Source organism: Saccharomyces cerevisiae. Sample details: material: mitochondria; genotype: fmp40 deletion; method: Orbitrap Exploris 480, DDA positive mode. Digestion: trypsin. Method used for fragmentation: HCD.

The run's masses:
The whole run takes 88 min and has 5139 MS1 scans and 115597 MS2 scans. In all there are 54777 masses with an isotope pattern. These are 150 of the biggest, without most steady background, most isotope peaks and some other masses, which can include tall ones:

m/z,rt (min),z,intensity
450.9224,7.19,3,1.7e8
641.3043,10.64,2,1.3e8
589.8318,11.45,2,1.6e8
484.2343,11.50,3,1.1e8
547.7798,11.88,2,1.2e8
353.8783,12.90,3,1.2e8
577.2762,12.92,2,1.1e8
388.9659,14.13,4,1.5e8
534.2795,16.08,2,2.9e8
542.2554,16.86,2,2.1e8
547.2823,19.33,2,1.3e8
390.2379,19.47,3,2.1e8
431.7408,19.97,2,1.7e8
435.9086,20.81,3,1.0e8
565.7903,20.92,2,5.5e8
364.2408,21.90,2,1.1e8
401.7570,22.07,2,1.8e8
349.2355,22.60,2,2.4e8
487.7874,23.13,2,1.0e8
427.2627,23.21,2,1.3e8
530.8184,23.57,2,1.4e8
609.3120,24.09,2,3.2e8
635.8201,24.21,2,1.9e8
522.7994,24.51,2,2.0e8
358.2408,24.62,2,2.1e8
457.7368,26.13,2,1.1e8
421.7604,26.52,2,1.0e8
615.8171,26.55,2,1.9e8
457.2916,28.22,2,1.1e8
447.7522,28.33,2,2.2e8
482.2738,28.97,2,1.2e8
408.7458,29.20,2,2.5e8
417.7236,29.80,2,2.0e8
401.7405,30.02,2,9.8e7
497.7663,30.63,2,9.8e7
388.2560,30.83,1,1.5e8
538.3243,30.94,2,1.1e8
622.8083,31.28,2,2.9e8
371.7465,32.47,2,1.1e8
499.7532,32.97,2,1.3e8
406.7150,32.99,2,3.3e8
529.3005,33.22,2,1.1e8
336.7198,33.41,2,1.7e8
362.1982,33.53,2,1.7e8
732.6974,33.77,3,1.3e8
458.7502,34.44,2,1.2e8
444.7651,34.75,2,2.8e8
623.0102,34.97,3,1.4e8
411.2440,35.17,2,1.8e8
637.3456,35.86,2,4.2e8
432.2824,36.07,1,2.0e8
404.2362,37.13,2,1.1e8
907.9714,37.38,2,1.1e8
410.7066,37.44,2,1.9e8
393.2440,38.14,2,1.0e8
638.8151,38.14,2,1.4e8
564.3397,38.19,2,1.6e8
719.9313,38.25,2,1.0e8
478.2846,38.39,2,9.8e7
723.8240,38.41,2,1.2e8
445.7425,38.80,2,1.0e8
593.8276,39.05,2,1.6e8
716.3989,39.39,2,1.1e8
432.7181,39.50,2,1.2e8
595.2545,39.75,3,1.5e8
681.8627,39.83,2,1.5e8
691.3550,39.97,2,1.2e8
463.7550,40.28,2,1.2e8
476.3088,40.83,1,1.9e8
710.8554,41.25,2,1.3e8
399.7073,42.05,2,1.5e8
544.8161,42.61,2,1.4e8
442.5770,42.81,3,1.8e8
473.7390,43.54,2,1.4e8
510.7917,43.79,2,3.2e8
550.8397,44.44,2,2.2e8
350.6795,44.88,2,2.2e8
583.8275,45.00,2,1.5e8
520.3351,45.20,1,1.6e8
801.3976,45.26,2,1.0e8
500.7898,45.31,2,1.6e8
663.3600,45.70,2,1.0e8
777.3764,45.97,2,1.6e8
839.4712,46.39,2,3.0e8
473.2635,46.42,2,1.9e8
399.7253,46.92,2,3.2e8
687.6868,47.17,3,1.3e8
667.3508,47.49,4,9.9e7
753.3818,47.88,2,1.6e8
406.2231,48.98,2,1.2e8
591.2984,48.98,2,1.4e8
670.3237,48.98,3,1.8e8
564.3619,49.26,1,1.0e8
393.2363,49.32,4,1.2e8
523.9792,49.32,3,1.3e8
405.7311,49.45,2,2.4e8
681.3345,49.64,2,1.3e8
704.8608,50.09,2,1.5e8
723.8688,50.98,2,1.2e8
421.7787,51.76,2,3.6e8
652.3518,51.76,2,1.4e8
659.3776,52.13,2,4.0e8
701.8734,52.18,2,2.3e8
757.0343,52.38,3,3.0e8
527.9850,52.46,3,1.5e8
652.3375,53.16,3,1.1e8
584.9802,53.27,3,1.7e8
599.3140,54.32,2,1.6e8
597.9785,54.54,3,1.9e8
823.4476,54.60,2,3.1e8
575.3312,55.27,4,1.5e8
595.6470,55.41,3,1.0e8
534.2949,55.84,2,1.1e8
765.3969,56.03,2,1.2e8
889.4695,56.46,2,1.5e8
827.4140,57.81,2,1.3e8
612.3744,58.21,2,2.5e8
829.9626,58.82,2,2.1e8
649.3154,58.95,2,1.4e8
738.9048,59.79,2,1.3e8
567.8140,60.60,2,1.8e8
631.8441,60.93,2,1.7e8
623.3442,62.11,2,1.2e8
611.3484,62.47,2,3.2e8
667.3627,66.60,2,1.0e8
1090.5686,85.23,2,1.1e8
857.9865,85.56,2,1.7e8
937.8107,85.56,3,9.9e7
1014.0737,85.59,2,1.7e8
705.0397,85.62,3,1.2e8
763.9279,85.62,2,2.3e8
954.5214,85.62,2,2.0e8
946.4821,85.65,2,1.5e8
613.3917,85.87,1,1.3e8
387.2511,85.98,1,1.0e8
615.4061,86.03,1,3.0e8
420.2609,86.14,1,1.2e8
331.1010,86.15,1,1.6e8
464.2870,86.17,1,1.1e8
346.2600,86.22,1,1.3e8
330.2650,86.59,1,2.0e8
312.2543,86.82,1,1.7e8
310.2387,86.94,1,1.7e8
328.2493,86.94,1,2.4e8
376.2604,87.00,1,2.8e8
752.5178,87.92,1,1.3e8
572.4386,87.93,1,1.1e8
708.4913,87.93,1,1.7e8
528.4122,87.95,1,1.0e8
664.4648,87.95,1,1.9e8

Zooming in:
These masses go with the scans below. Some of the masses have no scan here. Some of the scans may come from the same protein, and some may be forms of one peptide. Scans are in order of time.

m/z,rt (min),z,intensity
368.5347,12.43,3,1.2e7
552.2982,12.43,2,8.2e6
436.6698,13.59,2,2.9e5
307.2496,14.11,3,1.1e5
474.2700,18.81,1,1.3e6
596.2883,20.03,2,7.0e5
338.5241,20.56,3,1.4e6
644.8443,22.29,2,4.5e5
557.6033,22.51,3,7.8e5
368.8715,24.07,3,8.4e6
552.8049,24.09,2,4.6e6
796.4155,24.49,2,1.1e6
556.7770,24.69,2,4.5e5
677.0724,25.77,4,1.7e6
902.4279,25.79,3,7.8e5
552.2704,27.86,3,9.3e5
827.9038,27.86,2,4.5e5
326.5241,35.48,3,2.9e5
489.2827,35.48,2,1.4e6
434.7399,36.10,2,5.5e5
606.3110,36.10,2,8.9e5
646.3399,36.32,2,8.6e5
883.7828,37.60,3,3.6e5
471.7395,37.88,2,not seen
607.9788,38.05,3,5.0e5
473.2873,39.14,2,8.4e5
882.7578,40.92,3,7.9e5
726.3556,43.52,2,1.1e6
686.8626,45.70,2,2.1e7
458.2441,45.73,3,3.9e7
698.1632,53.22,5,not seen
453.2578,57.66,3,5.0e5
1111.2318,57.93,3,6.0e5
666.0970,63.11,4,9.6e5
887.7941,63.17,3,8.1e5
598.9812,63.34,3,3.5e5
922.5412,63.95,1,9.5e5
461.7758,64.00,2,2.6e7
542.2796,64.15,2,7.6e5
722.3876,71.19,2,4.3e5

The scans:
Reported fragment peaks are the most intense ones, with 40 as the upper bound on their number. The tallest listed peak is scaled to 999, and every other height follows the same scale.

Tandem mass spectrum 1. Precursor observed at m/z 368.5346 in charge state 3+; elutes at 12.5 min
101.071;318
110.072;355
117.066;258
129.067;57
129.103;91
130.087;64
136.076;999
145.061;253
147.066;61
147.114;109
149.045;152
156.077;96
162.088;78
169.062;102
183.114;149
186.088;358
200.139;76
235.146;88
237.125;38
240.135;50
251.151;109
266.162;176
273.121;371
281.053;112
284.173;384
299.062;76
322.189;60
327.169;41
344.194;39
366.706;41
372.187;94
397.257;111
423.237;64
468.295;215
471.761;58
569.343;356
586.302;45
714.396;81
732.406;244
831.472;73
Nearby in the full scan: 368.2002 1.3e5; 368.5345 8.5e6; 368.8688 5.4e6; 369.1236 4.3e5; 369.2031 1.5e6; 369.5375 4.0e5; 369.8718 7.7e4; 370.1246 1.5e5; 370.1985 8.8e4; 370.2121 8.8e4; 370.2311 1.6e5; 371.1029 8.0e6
Suggested sequence: SGQVYTALHK [99%]
Source protein: 2-oxoglutarate dehydrogenase, mitochondrial (KGD1, P20967)
Ion assignments: 136.076 [Imm-Y]; 284.173 [y2]; 273.121 [b3]; 186.088 [int. GQ]; 569.343 [y5]; 110.072 [Imm-H]; 101.071 [Imm-Q]; 117.066 [a2]; 145.061 [b2]; 732.406 [y6]; 468.295 [y4]; 266.162 [y2-H2O]; 397.257 [y3]; 147.114 [y1]; 251.151 [int. LH]; 372.187 [b4]; 129.103 [y1-H2O]; 714.396 [y6-H2O]; 831.472 [y7]; 423.237 [int. TALH]; 130.087 [y1-NH3]; 322.189 [int. ALH]; 471.761 [y8-NH3++]; 366.706 [y6++]; 344.194 [a4]

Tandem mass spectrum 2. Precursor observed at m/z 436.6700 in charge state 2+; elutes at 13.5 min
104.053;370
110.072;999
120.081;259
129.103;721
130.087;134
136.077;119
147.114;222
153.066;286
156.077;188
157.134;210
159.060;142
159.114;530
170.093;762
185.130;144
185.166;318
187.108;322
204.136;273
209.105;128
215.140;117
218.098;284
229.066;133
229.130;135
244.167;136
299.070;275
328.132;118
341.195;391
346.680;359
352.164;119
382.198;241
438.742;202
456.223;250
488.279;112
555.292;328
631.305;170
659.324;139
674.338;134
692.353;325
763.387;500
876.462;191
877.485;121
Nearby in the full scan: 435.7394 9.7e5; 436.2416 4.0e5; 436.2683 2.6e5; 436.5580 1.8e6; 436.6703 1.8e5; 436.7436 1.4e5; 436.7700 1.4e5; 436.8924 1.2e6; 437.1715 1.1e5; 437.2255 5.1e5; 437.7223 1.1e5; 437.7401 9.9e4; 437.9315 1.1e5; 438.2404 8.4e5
Suggested sequence: not identified

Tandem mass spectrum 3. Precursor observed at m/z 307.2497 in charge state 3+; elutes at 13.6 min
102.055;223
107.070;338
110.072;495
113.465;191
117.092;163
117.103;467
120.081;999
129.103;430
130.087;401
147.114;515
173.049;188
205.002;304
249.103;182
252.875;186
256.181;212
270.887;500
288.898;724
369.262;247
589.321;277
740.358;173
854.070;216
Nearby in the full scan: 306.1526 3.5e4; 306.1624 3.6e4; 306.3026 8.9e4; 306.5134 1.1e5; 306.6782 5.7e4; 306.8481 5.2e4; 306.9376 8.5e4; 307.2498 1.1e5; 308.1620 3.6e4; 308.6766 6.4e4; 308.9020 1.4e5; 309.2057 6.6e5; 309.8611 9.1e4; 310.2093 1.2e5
Suggested sequence: not identified

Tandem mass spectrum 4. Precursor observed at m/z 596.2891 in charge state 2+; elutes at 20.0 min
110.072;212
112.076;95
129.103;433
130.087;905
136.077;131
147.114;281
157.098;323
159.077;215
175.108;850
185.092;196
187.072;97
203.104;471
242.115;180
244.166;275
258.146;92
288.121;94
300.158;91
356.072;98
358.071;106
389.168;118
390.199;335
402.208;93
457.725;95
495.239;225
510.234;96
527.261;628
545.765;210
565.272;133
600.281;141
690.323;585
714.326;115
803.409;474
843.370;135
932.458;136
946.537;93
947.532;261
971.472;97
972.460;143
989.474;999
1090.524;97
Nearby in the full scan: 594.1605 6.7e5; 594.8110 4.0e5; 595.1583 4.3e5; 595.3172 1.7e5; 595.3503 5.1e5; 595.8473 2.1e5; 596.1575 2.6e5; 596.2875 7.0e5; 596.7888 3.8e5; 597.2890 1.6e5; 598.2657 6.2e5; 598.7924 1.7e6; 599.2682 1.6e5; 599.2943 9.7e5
Suggested sequence: TTGELYHNEK [99%]
Source protein: Probable oxidoreductase AIM17 (AIM17, P23180)
Ion assignments: 989.474 [y8]; 130.087 [y1-NH3]; 175.108 [a2]; 527.261 [y4]; 690.323 [y5]; 803.409 [y6]; 203.104 [b2]; 129.103 [y1-H2O]; 390.199 [y3]; 147.114 [y1]; 495.239 [y8++]; 159.077 [int. TG]; 110.072 [Imm-H]; 545.765 [y9++]; 185.092 [b2-H2O]; 242.115 [b3-H2O]; 932.458 [y7]; 136.077 [Imm-Y]; 389.168 [b4]; 187.072 [int. GE]; 971.472 [y8-H2O]; 1090.524 [y9]; 510.234 [y4-NH3]; 457.725 [y7-H2O++]; 288.121 [int. TGE]; 402.208 [y6++]; 258.146 [y2-H2O]; 300.158 [int. GEL]

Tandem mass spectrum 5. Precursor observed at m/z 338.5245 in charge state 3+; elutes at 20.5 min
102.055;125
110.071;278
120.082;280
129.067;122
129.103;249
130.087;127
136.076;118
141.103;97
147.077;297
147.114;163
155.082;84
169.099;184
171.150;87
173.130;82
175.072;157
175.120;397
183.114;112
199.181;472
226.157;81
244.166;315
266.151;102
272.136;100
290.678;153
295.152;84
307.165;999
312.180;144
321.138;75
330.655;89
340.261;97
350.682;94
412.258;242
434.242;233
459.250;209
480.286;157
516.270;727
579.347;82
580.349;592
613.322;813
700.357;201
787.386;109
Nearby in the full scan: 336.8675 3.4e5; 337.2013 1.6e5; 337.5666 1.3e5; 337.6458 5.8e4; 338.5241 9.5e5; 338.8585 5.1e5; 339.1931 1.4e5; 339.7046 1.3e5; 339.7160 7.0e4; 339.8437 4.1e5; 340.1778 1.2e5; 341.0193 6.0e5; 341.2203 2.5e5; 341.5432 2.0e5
Suggested sequence: LLSSPGFHR [99%]
Source protein: MIOREX complex component 7 (MRX7, P53869)
Ion assignments: 307.165 [y5++]; 613.322 [y5]; 516.270 [y4]; 199.181 [a2]; 175.120 [y1]; 147.077 [int. SS-CO]; 120.082 [Imm-F]; 110.071 [Imm-H]; 459.250 [y3]; 700.357 [y6]; 480.286 [b5-H2O]; 175.072 [int. SS]; 312.180 [y2]; 787.386 [y7]; 350.682 [y6++]; 155.082 [int. PG]; 295.152 [y2-NH3]

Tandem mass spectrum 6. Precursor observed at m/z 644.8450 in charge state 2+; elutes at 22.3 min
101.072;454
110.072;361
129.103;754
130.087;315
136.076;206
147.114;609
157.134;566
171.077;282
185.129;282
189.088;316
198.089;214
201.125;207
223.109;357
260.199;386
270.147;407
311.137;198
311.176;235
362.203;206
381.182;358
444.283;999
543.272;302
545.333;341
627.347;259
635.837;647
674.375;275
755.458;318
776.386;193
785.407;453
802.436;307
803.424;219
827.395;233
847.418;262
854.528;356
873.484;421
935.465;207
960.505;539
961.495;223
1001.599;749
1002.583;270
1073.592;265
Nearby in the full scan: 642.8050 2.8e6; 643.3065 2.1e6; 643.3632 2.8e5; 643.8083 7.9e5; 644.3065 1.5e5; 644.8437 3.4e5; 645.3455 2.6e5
Suggested sequence: QSLSAQETPSLK [99%]
Source protein: Mitochondrial distribution and morphology protein 32 (MDM32, Q12171)
Ion assignments: 444.283 [y4]; 129.103 [y1-H2O]; 635.837 [precursor-H2O++]; 147.114 [y1]; 960.505 [y9]; 101.072 [a1]; 785.407 [y7-NH3]; 260.199 [y2]; 545.333 [y5]; 130.087 [y1-NH3]; 802.436 [y7]; 674.375 [y6]; 1073.592 [y10]; 311.176 [b3-H2O]; 827.395 [b8-H2O]; 198.089 [b2-H2O]; 201.125 [int. SL]

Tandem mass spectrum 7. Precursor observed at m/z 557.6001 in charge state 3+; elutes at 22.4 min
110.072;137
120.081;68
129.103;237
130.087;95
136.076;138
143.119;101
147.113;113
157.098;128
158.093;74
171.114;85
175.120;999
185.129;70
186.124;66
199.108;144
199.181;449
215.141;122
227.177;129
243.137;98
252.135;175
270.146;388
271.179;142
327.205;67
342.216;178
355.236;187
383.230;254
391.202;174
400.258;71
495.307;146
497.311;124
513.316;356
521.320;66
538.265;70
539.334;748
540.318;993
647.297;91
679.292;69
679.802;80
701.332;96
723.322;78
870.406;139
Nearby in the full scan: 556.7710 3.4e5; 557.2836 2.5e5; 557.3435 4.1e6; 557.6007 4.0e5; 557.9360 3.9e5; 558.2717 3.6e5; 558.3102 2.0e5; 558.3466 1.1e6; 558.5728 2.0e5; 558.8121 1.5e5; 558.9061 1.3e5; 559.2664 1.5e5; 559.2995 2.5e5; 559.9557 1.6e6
Suggested sequence: LISPEDMQTHQPM[+15.9949]K [85%]
Source protein: Mitochondrial RNA-splicing protein MRS4 (MRS4, P23500)
Ion assignments: 199.181 [a2]; 129.103 [y1-H2O]; 391.202 [y3]; 110.072 [Imm-H]; 227.177 [b2]; 147.113 [y1]; 130.087 [y1-NH3]; 647.297 [y11-CH4SO++]; 679.292 [y11++]; 327.205 [y3-CH4SO]

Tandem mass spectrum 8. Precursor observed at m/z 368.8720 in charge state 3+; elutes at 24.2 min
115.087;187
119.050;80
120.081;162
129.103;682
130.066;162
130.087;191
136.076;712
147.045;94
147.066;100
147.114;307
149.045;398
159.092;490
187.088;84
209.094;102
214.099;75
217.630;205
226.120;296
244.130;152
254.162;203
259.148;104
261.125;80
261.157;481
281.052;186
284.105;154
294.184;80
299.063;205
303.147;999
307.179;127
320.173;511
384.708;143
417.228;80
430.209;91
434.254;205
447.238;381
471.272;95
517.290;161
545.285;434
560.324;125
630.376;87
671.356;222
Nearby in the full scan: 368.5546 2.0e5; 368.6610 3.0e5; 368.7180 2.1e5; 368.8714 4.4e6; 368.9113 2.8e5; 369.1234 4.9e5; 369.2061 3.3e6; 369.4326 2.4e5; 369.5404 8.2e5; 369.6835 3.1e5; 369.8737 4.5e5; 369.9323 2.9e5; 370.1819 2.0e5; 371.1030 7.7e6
Suggested sequence: YRPQLWNK [99%]
Source protein: Probable oxidoreductase AIM17 (AIM17, P23180)
Ion assignments: 303.147 [b2-NH3]; 136.076 [Imm-Y]; 129.103 [y1-H2O]; 320.173 [b2]; 159.092 [Imm-W]; 261.157 [y2]; 545.285 [b4]; 447.238 [y3]; 147.114 [y1]; 226.120 [int. PQ]; 671.356 [y5-NH3]; 254.162 [int. RP]; 130.087 [y1-NH3]; 517.290 [a4]; 244.130 [y2-NH3]; 384.708 [y6-NH3++]; 560.324 [y4]; 471.272 [y7++]; 430.209 [y3-NH3]; 417.228 [b3]

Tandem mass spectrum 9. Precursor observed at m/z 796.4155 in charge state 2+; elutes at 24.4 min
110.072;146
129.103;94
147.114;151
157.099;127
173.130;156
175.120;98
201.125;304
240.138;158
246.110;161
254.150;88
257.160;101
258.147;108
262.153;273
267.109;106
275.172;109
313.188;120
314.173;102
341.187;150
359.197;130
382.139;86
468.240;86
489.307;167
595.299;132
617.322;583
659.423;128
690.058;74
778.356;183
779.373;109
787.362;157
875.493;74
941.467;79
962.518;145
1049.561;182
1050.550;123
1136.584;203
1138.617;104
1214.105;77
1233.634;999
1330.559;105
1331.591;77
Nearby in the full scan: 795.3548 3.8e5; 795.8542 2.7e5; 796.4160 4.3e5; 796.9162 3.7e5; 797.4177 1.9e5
Suggested sequence: ISGTPSSSSEGLTIQK [99%]
Source protein: Probable oxidoreductase AIM17 (AIM17, P23180)
Ion assignments: 1233.634 [y12]; 617.322 [y12++]; 201.125 [b2]; 1136.584 [y11]; 1049.561 [y10]; 489.307 [y4]; 246.110 [int. SGT]; 240.138 [b3-H2O]; 173.130 [a2]; 147.114 [y1]; 341.187 [b4-H2O]; 962.518 [y9]; 359.197 [b4]; 659.423 [y6]; 275.172 [y2]; 258.147 [b3]; 257.160 [y2-H2O]; 129.103 [y1-H2O]; 875.493 [y8]

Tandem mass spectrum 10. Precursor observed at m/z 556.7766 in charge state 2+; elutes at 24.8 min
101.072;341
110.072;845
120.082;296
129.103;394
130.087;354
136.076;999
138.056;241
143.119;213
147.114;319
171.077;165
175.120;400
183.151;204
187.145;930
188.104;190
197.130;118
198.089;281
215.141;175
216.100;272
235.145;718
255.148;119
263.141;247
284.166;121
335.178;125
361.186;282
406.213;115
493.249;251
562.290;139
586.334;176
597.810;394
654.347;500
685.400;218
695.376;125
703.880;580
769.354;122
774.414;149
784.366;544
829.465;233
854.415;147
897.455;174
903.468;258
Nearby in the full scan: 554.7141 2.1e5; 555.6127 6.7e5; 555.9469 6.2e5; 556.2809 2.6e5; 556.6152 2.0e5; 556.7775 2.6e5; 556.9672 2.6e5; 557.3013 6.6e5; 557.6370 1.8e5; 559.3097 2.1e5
Suggested sequence: NTIYQSAMGK [99%]
Source protein: MIOREX complex component 4 (MRX4, Q12467)
Ion assignments: 136.076 [Imm-Y]; 784.366 [y7]; 129.103 [y1-H2O]; 130.087 [y1-NH3]; 101.072 [Imm-Q]; 147.114 [y1]; 198.089 [b2-H2O]; 216.100 [b2]; 493.249 [y5]; 188.104 [a2]; 897.455 [y8]; 335.178 [y3]; 406.213 [y4]

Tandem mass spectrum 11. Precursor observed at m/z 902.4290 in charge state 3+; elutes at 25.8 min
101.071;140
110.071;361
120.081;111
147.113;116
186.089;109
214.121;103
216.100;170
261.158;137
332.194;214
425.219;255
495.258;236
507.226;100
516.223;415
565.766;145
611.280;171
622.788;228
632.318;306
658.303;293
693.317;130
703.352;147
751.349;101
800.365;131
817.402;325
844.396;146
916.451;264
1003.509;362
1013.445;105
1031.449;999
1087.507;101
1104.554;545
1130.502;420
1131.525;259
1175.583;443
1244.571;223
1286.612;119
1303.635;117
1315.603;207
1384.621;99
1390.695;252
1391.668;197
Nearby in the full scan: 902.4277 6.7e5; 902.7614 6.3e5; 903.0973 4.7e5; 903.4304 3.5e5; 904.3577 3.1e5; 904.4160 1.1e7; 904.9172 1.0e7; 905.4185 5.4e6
Suggested sequence: STVHGEGTFDVNASQATSVNAHYANK [99%]
Source protein: Probable oxidoreductase AIM17 (AIM17, P23180)
Ion assignments: 1031.449 [b10]; 1104.554 [y10]; 1175.583 [y11]; 1130.502 [b11]; 516.223 [b10++]; 1003.509 [y9]; 110.071 [Imm-H]; 817.402 [y7]; 632.318 [y5]; 658.303 [b13++]; 916.451 [y8]; 425.219 [b4]; 1390.695 [y13]; 495.258 [y4]; 622.788 [b12++]; 1244.571 [b12]; 332.194 [y3]; 1315.603 [b13]; 611.280 [b6]; 216.100 [int. SQ]; 703.352 [y6]; 565.766 [b11++]; 101.071 [Imm-Q]; 261.158 [y2]; 800.365 [y7-NH3]; 693.317 [b14-NH3++]; 1286.612 [y12-NH3]; 1303.635 [y12]; 147.113 [y1]; 120.081 [Imm-F]; 186.089 [int. NA]; 1013.445 [b10-H2O]; 214.121 [int. VN]; 751.349 [b8-H2O]; 1087.507 [y10-NH3]; 507.226 [b10-H2O++]; 1384.621 [b14-H2O]

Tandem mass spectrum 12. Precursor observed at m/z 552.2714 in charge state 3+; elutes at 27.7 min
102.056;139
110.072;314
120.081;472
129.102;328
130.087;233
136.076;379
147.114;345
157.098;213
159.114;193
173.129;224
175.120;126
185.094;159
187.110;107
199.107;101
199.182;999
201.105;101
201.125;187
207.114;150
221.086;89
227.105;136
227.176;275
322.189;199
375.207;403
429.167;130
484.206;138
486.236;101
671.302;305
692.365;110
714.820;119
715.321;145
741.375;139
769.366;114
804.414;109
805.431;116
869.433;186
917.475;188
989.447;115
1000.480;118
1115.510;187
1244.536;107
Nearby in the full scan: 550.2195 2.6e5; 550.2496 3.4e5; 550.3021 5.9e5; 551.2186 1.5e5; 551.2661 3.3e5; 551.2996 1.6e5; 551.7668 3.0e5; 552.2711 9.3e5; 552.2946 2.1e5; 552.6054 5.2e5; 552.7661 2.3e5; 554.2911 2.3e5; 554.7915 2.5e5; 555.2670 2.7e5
Compared with scan 7, the neutral mass is about 15.99 Da lighter. Shared peaks include scan 7's b2 and y1. Moved by the same mass, divided by the ion's charge: that scan's y3 to 375.207, y11++ to 671.302.
Suggested sequence: LISPEDMQTHQPMK [99%]
Source protein: Mitochondrial RNA-splicing protein MRS4 (MRS4, P23500)
Ion assignments: 199.182 [a2]; 375.207 [y3]; 147.114 [y1]; 129.102 [y1-H2O]; 110.072 [Imm-H]; 671.302 [y11++]; 227.176 [b2]; 130.087 [y1-NH3]; 173.129 [int. IS-CO]; 157.098 [int. SP-CO]; 201.125 [int. IS]; 1115.510 [y9]; 869.433 [y7]; 185.094 [int. SP]; 715.321 [y12++ M+1]; 102.056 [Imm-E]; 741.375 [y6]; 227.105 [int. PE]; 429.167 [int. SPED]; 714.820 [y12++]; 1000.480 [y8]; 1244.536 [y10]; 199.107 [int. PE-CO]; 486.236 [y4-NH3]

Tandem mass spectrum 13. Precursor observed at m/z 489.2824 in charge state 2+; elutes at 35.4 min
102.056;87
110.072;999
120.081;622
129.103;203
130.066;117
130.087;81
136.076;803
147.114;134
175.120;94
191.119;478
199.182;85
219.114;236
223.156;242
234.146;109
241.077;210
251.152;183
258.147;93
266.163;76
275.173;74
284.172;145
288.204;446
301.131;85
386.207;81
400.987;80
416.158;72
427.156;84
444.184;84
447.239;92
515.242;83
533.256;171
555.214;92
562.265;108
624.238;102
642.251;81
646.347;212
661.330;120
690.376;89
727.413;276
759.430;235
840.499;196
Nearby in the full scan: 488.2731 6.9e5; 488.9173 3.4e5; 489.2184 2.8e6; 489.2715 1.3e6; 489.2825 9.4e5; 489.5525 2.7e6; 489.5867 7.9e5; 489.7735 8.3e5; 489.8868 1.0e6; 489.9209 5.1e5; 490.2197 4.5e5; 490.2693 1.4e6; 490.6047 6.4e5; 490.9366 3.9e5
Suggested sequence: HLNIPDLR [99%]
Source protein: Uncharacterized protein YFR035W-A (YFR035W-A, P9WEJ4)
Ion assignments: 110.072 [Imm-H]; 288.204 [y2]; 727.413 [y6]; 223.156 [a2]; 840.499 [y7]; 251.152 [b2]; 175.120 [y1]; 386.207 [y3-NH3]

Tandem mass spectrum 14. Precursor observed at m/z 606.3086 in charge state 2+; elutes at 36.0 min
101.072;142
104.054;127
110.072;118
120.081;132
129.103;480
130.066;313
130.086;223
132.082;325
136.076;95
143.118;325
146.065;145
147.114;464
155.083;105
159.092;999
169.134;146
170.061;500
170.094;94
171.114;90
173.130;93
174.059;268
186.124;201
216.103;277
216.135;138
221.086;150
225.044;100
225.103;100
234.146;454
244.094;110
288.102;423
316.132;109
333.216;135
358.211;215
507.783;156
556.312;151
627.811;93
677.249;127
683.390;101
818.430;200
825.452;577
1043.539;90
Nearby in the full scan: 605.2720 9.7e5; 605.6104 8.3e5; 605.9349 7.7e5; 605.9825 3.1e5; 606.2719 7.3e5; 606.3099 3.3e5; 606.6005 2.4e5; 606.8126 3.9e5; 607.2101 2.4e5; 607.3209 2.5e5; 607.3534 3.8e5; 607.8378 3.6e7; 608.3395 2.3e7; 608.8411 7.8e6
Suggested sequence: [+42.0106]-MNVPTAPTPNK [99%]
Source protein: Uncharacterized protein YFR035W-A (YFR035W-A, P9WEJ4)
Ion assignments: 825.452 [y8]; 129.103 [y1-H2O]; 147.114 [y1]; 288.102 [b2]; 174.059 [b1]; 130.086 [y1-NH3]; 358.211 [y3]; 556.312 [y5]; 146.065 [a1]; 104.054 [Imm-M]

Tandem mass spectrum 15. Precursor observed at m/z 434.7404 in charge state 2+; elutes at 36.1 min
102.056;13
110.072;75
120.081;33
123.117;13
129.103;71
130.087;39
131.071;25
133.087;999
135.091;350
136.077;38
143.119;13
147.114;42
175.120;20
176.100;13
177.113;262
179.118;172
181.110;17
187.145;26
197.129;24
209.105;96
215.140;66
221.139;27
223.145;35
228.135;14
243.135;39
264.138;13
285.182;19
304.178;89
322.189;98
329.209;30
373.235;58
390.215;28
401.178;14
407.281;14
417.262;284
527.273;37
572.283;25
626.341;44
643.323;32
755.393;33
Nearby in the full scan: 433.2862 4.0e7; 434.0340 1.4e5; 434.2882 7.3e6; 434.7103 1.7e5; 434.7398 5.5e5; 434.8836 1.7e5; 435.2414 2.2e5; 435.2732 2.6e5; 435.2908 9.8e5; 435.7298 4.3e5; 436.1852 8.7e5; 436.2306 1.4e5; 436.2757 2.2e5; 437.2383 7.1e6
Suggested sequence: LEVHGWK [85%]
Source protein: Mitochondrial RNA-splicing protein MRS4 (MRS4, P23500)
Ion assignments: 110.072 [Imm-H]; 129.103 [y1-H2O]; 215.140 [a2]; 626.341 [y5]; 147.114 [y1]; 243.135 [b2]; 130.087 [y1-NH3]; 527.273 [y4]; 755.393 [y6]; 390.215 [y3]; 264.138 [y4++]; 102.056 [Imm-E]

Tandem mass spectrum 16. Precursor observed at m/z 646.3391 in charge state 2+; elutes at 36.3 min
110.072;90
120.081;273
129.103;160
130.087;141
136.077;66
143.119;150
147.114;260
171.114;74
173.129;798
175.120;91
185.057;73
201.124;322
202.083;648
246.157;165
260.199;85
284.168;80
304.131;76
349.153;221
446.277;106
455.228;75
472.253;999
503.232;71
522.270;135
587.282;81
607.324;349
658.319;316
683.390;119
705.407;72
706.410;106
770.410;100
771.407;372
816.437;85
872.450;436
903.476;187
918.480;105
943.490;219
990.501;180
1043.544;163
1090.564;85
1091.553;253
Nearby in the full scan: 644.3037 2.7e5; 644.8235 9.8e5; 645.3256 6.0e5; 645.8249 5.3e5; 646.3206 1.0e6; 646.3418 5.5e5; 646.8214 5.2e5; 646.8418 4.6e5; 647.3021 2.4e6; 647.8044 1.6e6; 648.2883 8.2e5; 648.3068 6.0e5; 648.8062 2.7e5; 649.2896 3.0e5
Suggested sequence: SLTSSNQQWLK [99%]
Source protein: Probable oxidoreductase AIM17 (AIM17, P23180)
Ion assignments: 173.129 [a2]; 201.124 [b2]; 147.114 [y1]; 1091.553 [y9]; 903.476 [y7]; 990.501 [y8]; 129.103 [y1-H2O]; 130.087 [y1-NH3]; 446.277 [y3]; 816.437 [y6]; 260.199 [y2]

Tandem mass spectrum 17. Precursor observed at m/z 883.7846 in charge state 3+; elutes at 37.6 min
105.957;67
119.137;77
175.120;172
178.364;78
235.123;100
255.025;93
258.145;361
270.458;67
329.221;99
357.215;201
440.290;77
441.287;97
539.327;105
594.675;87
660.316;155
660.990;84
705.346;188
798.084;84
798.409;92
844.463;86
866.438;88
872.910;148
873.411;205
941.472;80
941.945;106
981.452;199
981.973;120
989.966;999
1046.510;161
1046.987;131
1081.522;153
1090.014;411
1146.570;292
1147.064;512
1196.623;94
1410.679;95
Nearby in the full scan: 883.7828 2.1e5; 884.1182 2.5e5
Suggested sequence: SGLVLSLPHGYDGQGPEHSSGRLER isolated at M+1 [90%]
Source protein: 2-oxoglutarate dehydrogenase, mitochondrial (KGD1, P20967)
Ion assignments: 989.966 [y18++]; 1147.064 [y21++ M+1]; 1090.014 [y20++]; 258.145 [b3]; 1146.570 [y21++]; 873.411 [y16++ M+1]; 357.215 [b4]; 981.452 [y18-NH3++]; 705.346 [y13++]; 175.120 [y1]; 1046.510 [y19++]; 1081.522 [y20-NH3++]; 872.910 [y16++]; 539.327 [b6-H2O]; 329.221 [a4]

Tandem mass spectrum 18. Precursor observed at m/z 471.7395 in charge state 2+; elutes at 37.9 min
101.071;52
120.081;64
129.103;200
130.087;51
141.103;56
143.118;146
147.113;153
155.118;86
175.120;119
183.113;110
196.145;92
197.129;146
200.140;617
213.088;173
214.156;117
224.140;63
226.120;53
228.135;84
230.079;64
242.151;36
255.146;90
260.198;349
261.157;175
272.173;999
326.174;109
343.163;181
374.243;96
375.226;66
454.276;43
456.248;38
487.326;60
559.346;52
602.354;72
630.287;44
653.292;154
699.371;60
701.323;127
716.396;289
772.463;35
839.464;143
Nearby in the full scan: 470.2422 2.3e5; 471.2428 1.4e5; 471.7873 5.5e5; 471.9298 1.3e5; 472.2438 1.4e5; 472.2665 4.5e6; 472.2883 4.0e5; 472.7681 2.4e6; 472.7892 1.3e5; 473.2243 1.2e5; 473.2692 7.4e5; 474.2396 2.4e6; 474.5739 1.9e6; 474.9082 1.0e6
Suggested sequence: QLANEDPR [98%]
Source protein: 2-oxoglutarate dehydrogenase, mitochondrial (KGD1, P20967)
Ion assignments: 272.173 [y2]; 653.292 [b6-H2O]; 701.323 [y6]; 175.120 [y1]; 214.156 [a2]; 255.146 [y2-NH3]; 224.140 [b2-H2O]; 101.071 [a1]; 630.287 [y5]; 242.151 [b2]

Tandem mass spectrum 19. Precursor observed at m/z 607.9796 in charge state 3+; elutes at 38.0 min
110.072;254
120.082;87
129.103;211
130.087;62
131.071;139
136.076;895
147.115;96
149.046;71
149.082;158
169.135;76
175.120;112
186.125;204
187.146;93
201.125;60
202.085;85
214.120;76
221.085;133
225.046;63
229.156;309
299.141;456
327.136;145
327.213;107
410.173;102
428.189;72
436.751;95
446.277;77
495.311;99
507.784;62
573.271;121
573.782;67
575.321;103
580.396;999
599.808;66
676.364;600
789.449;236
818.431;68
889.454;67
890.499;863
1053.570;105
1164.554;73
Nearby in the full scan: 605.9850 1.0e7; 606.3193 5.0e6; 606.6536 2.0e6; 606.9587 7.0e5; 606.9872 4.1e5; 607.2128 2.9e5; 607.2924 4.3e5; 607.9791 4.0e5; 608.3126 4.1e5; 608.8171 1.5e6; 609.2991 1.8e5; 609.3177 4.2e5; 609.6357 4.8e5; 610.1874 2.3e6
Suggested sequence: HAVLHDQQSEAIYTPL [55%]
Source protein: 2-oxoglutarate dehydrogenase, mitochondrial (KGD1, P20967), if the peptide is right
Ion assignments: 136.076 [Imm-Y]; 229.156 [y2]; 110.072 [Imm-H]; 573.271 [b10++]

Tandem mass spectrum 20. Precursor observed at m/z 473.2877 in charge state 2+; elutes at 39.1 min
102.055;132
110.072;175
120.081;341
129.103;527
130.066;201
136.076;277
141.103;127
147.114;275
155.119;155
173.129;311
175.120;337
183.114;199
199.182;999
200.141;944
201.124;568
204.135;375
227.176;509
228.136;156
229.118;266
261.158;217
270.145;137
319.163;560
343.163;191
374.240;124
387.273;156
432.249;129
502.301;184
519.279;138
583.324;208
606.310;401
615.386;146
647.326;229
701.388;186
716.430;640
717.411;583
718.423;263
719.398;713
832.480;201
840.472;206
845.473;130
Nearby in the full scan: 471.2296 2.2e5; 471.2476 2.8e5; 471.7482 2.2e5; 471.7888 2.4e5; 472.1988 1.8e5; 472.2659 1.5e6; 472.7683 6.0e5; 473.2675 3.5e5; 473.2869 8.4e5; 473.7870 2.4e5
Suggested sequence: ILLSSLN[+0.9840]GK [99%]
Source protein: Protein PET122, mitochondrial (PET122, P10355)
Ion assignments: 199.182 [a2]; 719.398 [y7]; 319.163 [y3]; 129.103 [y1-H2O]; 227.176 [b2]; 606.310 [y6]; 204.135 [y2]; 147.114 [y1]; 832.480 [y8]; 701.388 [y7-H2O]; 519.279 [y5]; 432.249 [y4]

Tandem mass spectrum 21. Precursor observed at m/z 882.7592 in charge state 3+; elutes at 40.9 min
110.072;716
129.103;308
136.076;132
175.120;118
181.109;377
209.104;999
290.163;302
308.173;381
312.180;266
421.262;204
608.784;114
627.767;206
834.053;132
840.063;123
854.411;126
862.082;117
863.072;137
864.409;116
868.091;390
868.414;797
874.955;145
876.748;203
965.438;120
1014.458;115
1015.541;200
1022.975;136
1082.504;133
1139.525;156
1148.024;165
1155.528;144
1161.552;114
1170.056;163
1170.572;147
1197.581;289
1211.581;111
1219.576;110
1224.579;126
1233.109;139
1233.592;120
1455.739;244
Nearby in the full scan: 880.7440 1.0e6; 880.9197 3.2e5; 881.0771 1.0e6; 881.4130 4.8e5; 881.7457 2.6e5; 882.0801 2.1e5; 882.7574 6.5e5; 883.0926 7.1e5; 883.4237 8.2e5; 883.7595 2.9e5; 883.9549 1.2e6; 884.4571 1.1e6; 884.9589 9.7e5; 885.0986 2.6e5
Suggested sequence: HAVLHDQQSEAIYTPLSTLNNEK + a calcium ion in place of two protons (+37.947 Da) (site open) [40%]
Source protein: 2-oxoglutarate dehydrogenase, mitochondrial (KGD1, P20967), if the peptide is right
Ion assignments: 209.104 [b2]; 110.072 [Imm-H]; 308.173 [b3]; 181.109 [a2]; 129.103 [y1-H2O]; 290.163 [b3-H2O]; 627.767 [b11++]; 421.262 [b4]; 876.748 [precursor-H2O+++]; 1015.541 [y9]; 1170.056 [y20++]; 136.076 [Imm-Y]; 1161.552 [y20-NH3++]; 1219.576 [y21++]

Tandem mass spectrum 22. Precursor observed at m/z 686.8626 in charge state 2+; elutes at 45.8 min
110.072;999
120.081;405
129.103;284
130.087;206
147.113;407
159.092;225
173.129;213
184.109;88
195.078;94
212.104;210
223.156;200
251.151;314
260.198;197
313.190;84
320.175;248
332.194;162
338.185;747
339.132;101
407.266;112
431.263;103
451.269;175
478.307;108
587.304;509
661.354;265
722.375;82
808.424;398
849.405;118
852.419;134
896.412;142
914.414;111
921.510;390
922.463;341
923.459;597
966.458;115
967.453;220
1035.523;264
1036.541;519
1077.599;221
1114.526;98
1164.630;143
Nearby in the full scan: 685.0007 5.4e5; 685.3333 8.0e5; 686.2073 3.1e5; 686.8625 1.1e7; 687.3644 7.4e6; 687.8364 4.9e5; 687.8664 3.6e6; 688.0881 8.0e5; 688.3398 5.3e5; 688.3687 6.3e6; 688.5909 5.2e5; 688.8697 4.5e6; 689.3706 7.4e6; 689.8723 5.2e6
Suggested sequence: SLHLAEEDAFLK [99%]
Source protein: 2-oxoglutarate dehydrogenase, mitochondrial (KGD1, P20967)
Ion assignments: 110.072 [Imm-H]; 338.185 [b3]; 147.113 [y1]; 120.081 [Imm-F]; 922.463 [y8]; 251.151 [int. LH]; 129.103 [y1-H2O]; 320.175 [b3-H2O]; 173.129 [a2]; 130.087 [y1-NH3]; 223.156 [int. LH-CO]; 260.198 [y2]; 451.269 [b4]; 966.458 [b9]; 407.266 [y3]; 478.307 [y4]; 722.375 [y6]

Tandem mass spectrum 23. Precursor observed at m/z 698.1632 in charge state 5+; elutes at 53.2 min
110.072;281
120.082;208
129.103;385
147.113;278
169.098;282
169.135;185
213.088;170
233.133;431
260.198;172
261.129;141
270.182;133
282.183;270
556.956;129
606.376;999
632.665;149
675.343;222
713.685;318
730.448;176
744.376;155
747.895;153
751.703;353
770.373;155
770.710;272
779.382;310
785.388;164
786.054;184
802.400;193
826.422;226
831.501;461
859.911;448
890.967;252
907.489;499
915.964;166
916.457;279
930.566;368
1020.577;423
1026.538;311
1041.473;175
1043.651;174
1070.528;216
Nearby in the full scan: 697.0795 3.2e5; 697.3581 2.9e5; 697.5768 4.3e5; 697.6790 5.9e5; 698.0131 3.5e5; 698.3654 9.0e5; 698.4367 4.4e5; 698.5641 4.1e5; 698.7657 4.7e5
Suggested sequence: RYYQSKPLIEHHDINEDNTLLGNYEALIK [90%]
Source protein: Probable oxidoreductase AIM17 (AIM17, P23180)
Ion assignments: 907.489 [y8]; 1020.577 [y9]; 129.103 [y1-H2O]; 751.703 [b18+++]; 713.685 [b17+++]; 110.072 [Imm-H]; 147.113 [y1]; 890.967 [b14++]; 826.422 [b6]; 675.343 [b16+++]; 260.198 [y2]; 785.388 [b19+++]

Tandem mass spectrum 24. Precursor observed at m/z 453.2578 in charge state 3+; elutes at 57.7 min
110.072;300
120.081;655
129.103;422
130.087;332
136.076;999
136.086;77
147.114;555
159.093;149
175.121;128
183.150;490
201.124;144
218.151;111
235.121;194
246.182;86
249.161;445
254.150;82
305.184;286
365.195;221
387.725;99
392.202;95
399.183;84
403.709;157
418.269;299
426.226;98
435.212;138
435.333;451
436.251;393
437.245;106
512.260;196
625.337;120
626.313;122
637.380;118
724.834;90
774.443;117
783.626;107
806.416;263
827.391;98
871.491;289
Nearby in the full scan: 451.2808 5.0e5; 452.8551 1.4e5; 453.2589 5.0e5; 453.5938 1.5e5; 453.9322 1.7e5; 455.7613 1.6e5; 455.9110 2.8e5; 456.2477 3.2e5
Suggested sequence: LNHFISDILSAK [99%]
Source protein: Mitochondrial distribution and morphology protein 32 (MDM32, Q12171)
Ion assignments: 120.081 [Imm-F]; 147.114 [y1]; 129.103 [y1-H2O]; 130.087 [y1-NH3]; 110.072 [Imm-H]; 418.269 [y4]; 305.184 [y3]; 365.195 [b3]; 512.260 [b4]; 201.124 [y2-NH3]; 218.151 [y2]

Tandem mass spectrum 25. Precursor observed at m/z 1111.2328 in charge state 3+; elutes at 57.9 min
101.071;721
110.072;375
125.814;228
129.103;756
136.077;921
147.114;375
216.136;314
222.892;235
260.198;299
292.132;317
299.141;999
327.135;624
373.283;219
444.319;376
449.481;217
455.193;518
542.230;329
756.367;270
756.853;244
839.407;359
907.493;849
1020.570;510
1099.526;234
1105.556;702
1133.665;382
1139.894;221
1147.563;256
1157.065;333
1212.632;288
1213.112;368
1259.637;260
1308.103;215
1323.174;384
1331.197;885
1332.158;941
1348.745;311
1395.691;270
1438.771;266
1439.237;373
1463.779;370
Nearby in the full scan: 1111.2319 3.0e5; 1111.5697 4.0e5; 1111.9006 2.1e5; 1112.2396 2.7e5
Suggested sequence: YYQSKPLIEHHDINEDNTLLGNYEALIK isolated at M+1 [99%]
Source protein: Probable oxidoreductase AIM17 (AIM17, P23180)
Ion assignments: 299.141 [a2]; 136.077 [Imm-Y]; 1331.197 [y23++]; 907.493 [y8]; 129.103 [y1-H2O]; 101.071 [Imm-Q]; 1105.556 [b9-NH3]; 327.135 [b2]; 455.193 [b3]; 1020.570 [y9]; 1133.665 [y10]; 444.319 [y4]; 147.114 [y1]; 110.072 [Imm-H]; 1463.779 [y13]; 542.230 [b4]; 292.132 [int. YQ]; 216.136 [int. SK]; 1348.745 [y12]; 260.198 [y2]; 756.367 [b12++]; 1438.771 [y25++]; 1259.637 [b10]; 1147.563 [b19-NH3++]; 1099.526 [b18++]; 373.283 [y3]

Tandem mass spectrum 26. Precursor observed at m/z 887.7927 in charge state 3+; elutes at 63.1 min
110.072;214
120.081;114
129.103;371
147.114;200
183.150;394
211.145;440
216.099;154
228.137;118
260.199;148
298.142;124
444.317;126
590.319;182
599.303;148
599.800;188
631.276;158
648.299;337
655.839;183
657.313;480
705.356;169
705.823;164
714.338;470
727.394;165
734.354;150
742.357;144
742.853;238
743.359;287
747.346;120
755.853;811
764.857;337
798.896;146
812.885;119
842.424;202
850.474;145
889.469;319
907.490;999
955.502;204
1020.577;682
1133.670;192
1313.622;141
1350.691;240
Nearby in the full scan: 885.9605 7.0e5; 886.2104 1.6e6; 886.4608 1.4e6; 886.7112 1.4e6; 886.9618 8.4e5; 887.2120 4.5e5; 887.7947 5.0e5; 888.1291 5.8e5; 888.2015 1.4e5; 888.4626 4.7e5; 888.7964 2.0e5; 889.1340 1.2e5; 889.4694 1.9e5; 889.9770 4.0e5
Against scan 23, this peptide measures about 825.42 Da lighter. Shared peaks include that scan's y1, y2, y8 and y9.
Suggested sequence: PLIEHHDINEDNTLLGNYEALIK [99%]
Source protein: Probable oxidoreductase AIM17 (AIM17, P23180)
Ion assignments: 907.490 [y8]; 755.853 [b13-H2O++]; 1020.577 [y9]; 657.313 [b11++]; 714.338 [b12++]; 211.145 [b2]; 183.150 [a2]; 129.103 [y1-H2O]; 764.857 [b13++]; 648.299 [b11-H2O++]; 889.469 [y8-H2O]; 110.072 [Imm-H]; 955.502 [b8]; 842.424 [b7]; 147.114 [y1]; 1133.670 [y10]; 599.800 [b10++]; 727.394 [b6]; 705.823 [b12-NH3++]; 216.099 [int. NT]; 260.199 [y2]; 850.474 [y7]; 1313.622 [b11]; 444.317 [y4]; 812.885 [b14-NH3++]; 228.137 [int. IN]

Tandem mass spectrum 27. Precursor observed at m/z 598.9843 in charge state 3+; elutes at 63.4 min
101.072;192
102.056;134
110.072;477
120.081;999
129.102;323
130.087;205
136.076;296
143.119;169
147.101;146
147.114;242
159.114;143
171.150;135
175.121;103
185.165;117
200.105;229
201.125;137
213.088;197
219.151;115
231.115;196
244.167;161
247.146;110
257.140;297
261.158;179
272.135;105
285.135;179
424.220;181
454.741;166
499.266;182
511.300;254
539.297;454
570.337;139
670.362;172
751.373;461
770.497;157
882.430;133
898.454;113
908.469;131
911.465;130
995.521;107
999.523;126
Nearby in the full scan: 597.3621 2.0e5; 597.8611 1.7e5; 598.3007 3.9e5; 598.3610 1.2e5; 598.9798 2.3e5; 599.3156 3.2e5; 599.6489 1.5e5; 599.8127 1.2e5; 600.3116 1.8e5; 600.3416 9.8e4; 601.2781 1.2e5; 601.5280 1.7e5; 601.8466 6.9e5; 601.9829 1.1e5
Suggested sequence: RDPGLPDFQVFVYNK [90%]
Source protein: tRNA-splicing endonuclease subunit SEN54 (SEN54, Q02825)
Ion assignments: 120.081 [Imm-F]; 751.373 [b7]; 539.297 [b5]; 129.102 [y1-H2O]; 136.076 [Imm-Y]; 511.300 [a5]; 147.114 [y1]; 130.087 [y1-NH3]; 213.088 [int. DP]; 101.072 [Imm-Q]; 424.220 [y3]; 261.158 [y2]; 670.362 [y5]; 219.151 [int. VF-CO]; 898.454 [b8]; 247.146 [int. VF]; 272.135 [b2]

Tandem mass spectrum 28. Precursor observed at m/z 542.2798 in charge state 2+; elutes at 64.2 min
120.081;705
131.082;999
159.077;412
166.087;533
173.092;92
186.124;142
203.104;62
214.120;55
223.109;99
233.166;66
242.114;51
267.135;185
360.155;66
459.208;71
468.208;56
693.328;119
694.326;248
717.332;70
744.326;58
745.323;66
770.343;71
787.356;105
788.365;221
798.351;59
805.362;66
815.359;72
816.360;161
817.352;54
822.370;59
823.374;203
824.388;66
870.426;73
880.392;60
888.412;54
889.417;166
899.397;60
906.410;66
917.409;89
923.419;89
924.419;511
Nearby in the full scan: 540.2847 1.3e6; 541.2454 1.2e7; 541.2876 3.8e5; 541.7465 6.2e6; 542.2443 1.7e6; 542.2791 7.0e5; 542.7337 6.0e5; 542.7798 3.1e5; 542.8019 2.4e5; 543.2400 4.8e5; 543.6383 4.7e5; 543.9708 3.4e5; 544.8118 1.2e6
Suggested sequence: NVFNIFDSK [60%]
Source protein: MIOREX complex component 4 (MRX4, Q12467), if the peptide is right
Ion assignments: 120.081 [Imm-F]; 186.124 [a2]; 870.426 [y7]; 214.120 [b2]

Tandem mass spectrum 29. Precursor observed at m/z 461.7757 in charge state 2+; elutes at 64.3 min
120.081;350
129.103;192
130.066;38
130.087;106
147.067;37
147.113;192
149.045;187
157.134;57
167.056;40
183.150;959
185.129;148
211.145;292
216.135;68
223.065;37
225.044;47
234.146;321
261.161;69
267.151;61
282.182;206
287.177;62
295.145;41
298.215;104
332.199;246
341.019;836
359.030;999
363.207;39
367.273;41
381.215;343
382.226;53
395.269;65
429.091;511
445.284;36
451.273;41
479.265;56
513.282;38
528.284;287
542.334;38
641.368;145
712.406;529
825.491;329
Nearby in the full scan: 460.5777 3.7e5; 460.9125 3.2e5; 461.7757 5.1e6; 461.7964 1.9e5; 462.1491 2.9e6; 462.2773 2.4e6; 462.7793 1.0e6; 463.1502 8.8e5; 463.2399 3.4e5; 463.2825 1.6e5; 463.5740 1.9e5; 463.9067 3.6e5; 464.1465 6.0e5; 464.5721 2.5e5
Suggested sequence: PLALFFSK [99%]
Source protein: 2-oxoglutarate dehydrogenase, mitochondrial (KGD1, P20967)
Ion assignments: 183.150 [a2]; 712.406 [y6]; 120.081 [Imm-F]; 381.215 [y3]; 825.491 [y7]; 234.146 [y2]; 211.145 [b2]; 528.284 [y4]; 332.199 [int. ALF]; 282.182 [b3]; 129.103 [y1-H2O]; 147.113 [y1]; 185.129 [int. LA]; 641.368 [y5]; 130.087 [y1-NH3]; 298.215 [int. LAL]; 261.161 [int. LF]; 216.135 [y2-H2O]; 395.269 [b4]; 267.151 [int. FF-CO]; 157.134 [int. LA-CO]; 479.265 [int. ALFF]; 367.273 [a4]; 295.145 [int. FF]; 363.207 [y3-H2O]; 542.334 [b5]; 445.284 [int. LALF]

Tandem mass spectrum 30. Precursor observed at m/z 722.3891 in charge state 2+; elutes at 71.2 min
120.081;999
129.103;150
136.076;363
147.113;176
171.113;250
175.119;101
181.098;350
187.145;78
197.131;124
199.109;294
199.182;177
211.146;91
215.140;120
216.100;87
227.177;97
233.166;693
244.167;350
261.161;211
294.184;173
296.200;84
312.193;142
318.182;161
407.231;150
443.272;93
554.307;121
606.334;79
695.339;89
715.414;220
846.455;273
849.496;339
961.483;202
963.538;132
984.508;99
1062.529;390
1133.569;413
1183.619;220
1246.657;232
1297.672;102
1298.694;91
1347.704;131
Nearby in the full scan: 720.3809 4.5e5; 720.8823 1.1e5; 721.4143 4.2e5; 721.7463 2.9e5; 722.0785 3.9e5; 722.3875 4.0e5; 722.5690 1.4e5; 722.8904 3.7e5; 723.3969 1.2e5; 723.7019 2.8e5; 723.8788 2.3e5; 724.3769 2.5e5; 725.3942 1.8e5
Suggested sequence: LFGYNPVVFYPK [99%]
Source protein: NAD(P)H-hydrate epimerase (NNR1, P40165)
Ion assignments: 120.081 [Imm-F]; 233.166 [a2]; 136.076 [Imm-Y]; 244.167 [y2]; 849.496 [y7]; 1183.619 [y10]; 261.161 [b2]; 147.113 [y1]; 318.182 [b3]; 129.103 [y1-H2O]; 407.231 [y3]; 963.538 [y8]; 197.131 [int. PV]; 1297.672 [b11]; 296.200 [int. PVV]; 606.334 [int. PVVFY]

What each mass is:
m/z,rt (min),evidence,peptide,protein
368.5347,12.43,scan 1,SGQVYTALHK,KGD1
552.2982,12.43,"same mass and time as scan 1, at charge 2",SGQVYTALHK,KGD1
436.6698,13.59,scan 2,unlabelled,-
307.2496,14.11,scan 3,unlabelled,-
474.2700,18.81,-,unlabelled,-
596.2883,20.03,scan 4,TTGELYHNEK,AIM17
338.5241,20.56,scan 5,LLSSPGFHR,MRX7
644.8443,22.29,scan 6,QSLSAQETPSLK,MDM32
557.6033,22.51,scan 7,LISPEDMQTHQPM[+15.9949]K,MRS4
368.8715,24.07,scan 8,YRPQLWNK,AIM17
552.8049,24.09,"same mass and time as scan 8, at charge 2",YRPQLWNK,AIM17
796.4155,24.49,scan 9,ISGTPSSSSEGLTIQK,AIM17
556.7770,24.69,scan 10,NTIYQSAMGK,MRX4
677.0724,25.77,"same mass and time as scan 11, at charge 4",STVHGEGTFDVNASQATSVNAHYANK,AIM17
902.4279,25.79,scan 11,STVHGEGTFDVNASQATSVNAHYANK,AIM17
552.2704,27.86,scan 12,LISPEDMQTHQPMK,MRS4
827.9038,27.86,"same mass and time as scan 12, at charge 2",LISPEDMQTHQPMK,MRS4
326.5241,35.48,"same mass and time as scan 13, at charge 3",HLNIPDLR,YFR035W-A
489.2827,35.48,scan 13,HLNIPDLR,YFR035W-A
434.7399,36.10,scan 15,LEVHGWK,MRS4
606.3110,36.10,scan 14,[+42.0106]-MNVPTAPTPNK,YFR035W-A
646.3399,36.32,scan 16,SLTSSNQQWLK,AIM17
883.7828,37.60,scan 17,SGLVLSLPHGYDGQGPEHSSGRLER isolated at M+1,KGD1
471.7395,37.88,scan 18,QLANEDPR,KGD1
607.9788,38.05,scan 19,HAVLHDQQSEAIYTPL (uncertain),"KGD1, if the peptide is right"
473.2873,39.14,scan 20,ILLSSLN[+0.9840]GK,PET122
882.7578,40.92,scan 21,HAVLHDQQSEAIYTPLSTLNNEK with a calcium ion in place of two protons (+37.947 Da); the site is not settled (only a guess),"KGD1, if the peptide is right"
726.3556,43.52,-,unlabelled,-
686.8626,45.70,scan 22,SLHLAEEDAFLK,KGD1
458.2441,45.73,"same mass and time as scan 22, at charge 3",SLHLAEEDAFLK,KGD1
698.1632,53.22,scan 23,RYYQSKPLIEHHDINEDNTLLGNYEALIK,AIM17
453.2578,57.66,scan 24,LNHFISDILSAK,MDM32
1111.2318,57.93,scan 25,YYQSKPLIEHHDINEDNTLLGNYEALIK isolated at M+1,AIM17
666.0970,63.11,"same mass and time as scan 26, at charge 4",PLIEHHDINEDNTLLGNYEALIK,AIM17
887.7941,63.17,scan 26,PLIEHHDINEDNTLLGNYEALIK,AIM17
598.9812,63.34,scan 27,RDPGLPDFQVFVYNK,SEN54
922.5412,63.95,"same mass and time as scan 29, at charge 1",PLALFFSK,KGD1
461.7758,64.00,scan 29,PLALFFSK,KGD1
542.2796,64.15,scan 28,NVFNIFDSK (uncertain),"MRX4, if the peptide is right"
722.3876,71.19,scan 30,LFGYNPVVFYPK,NNR1

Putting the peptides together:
- Scans 1, 17, 18, 22 and 29: 5 peptides of 2-oxoglutarate dehydrogenase, mitochondrial (KGD1, P20967). These scans cover residues 767-791, 794-801, 844-851, 897-906 and 997-1008 of its 1014 residues. Scans 19 and 21 may belong here too.
- Scans 4, 8, 9, 11, 16, 23, 25 and 26: 8 peptides of Probable oxidoreductase AIM17 (AIM17, P23180). These scans cover residues 80-89, 142-149, 191-206, 216-241, 316-344 and 431-441 of its 465 residues.
- Scans 6 and 24: 2 peptides of Mitochondrial distribution and morphology protein 32 (MDM32, Q12171). These scans cover residues 299-310 and 323-334 of its 622 residues.
- Scans 7, 12 and 15: 2 peptides of Mitochondrial RNA-splicing protein MRS4 (MRS4, P23500). These scans cover residues 109-122 and 264-270 of its 304 residues.
- Scans 13 and 14: 2 peptides of Uncharacterized protein YFR035W-A (YFR035W-A, P9WEJ4). These scans cover residues 1-19 of its 96 residues.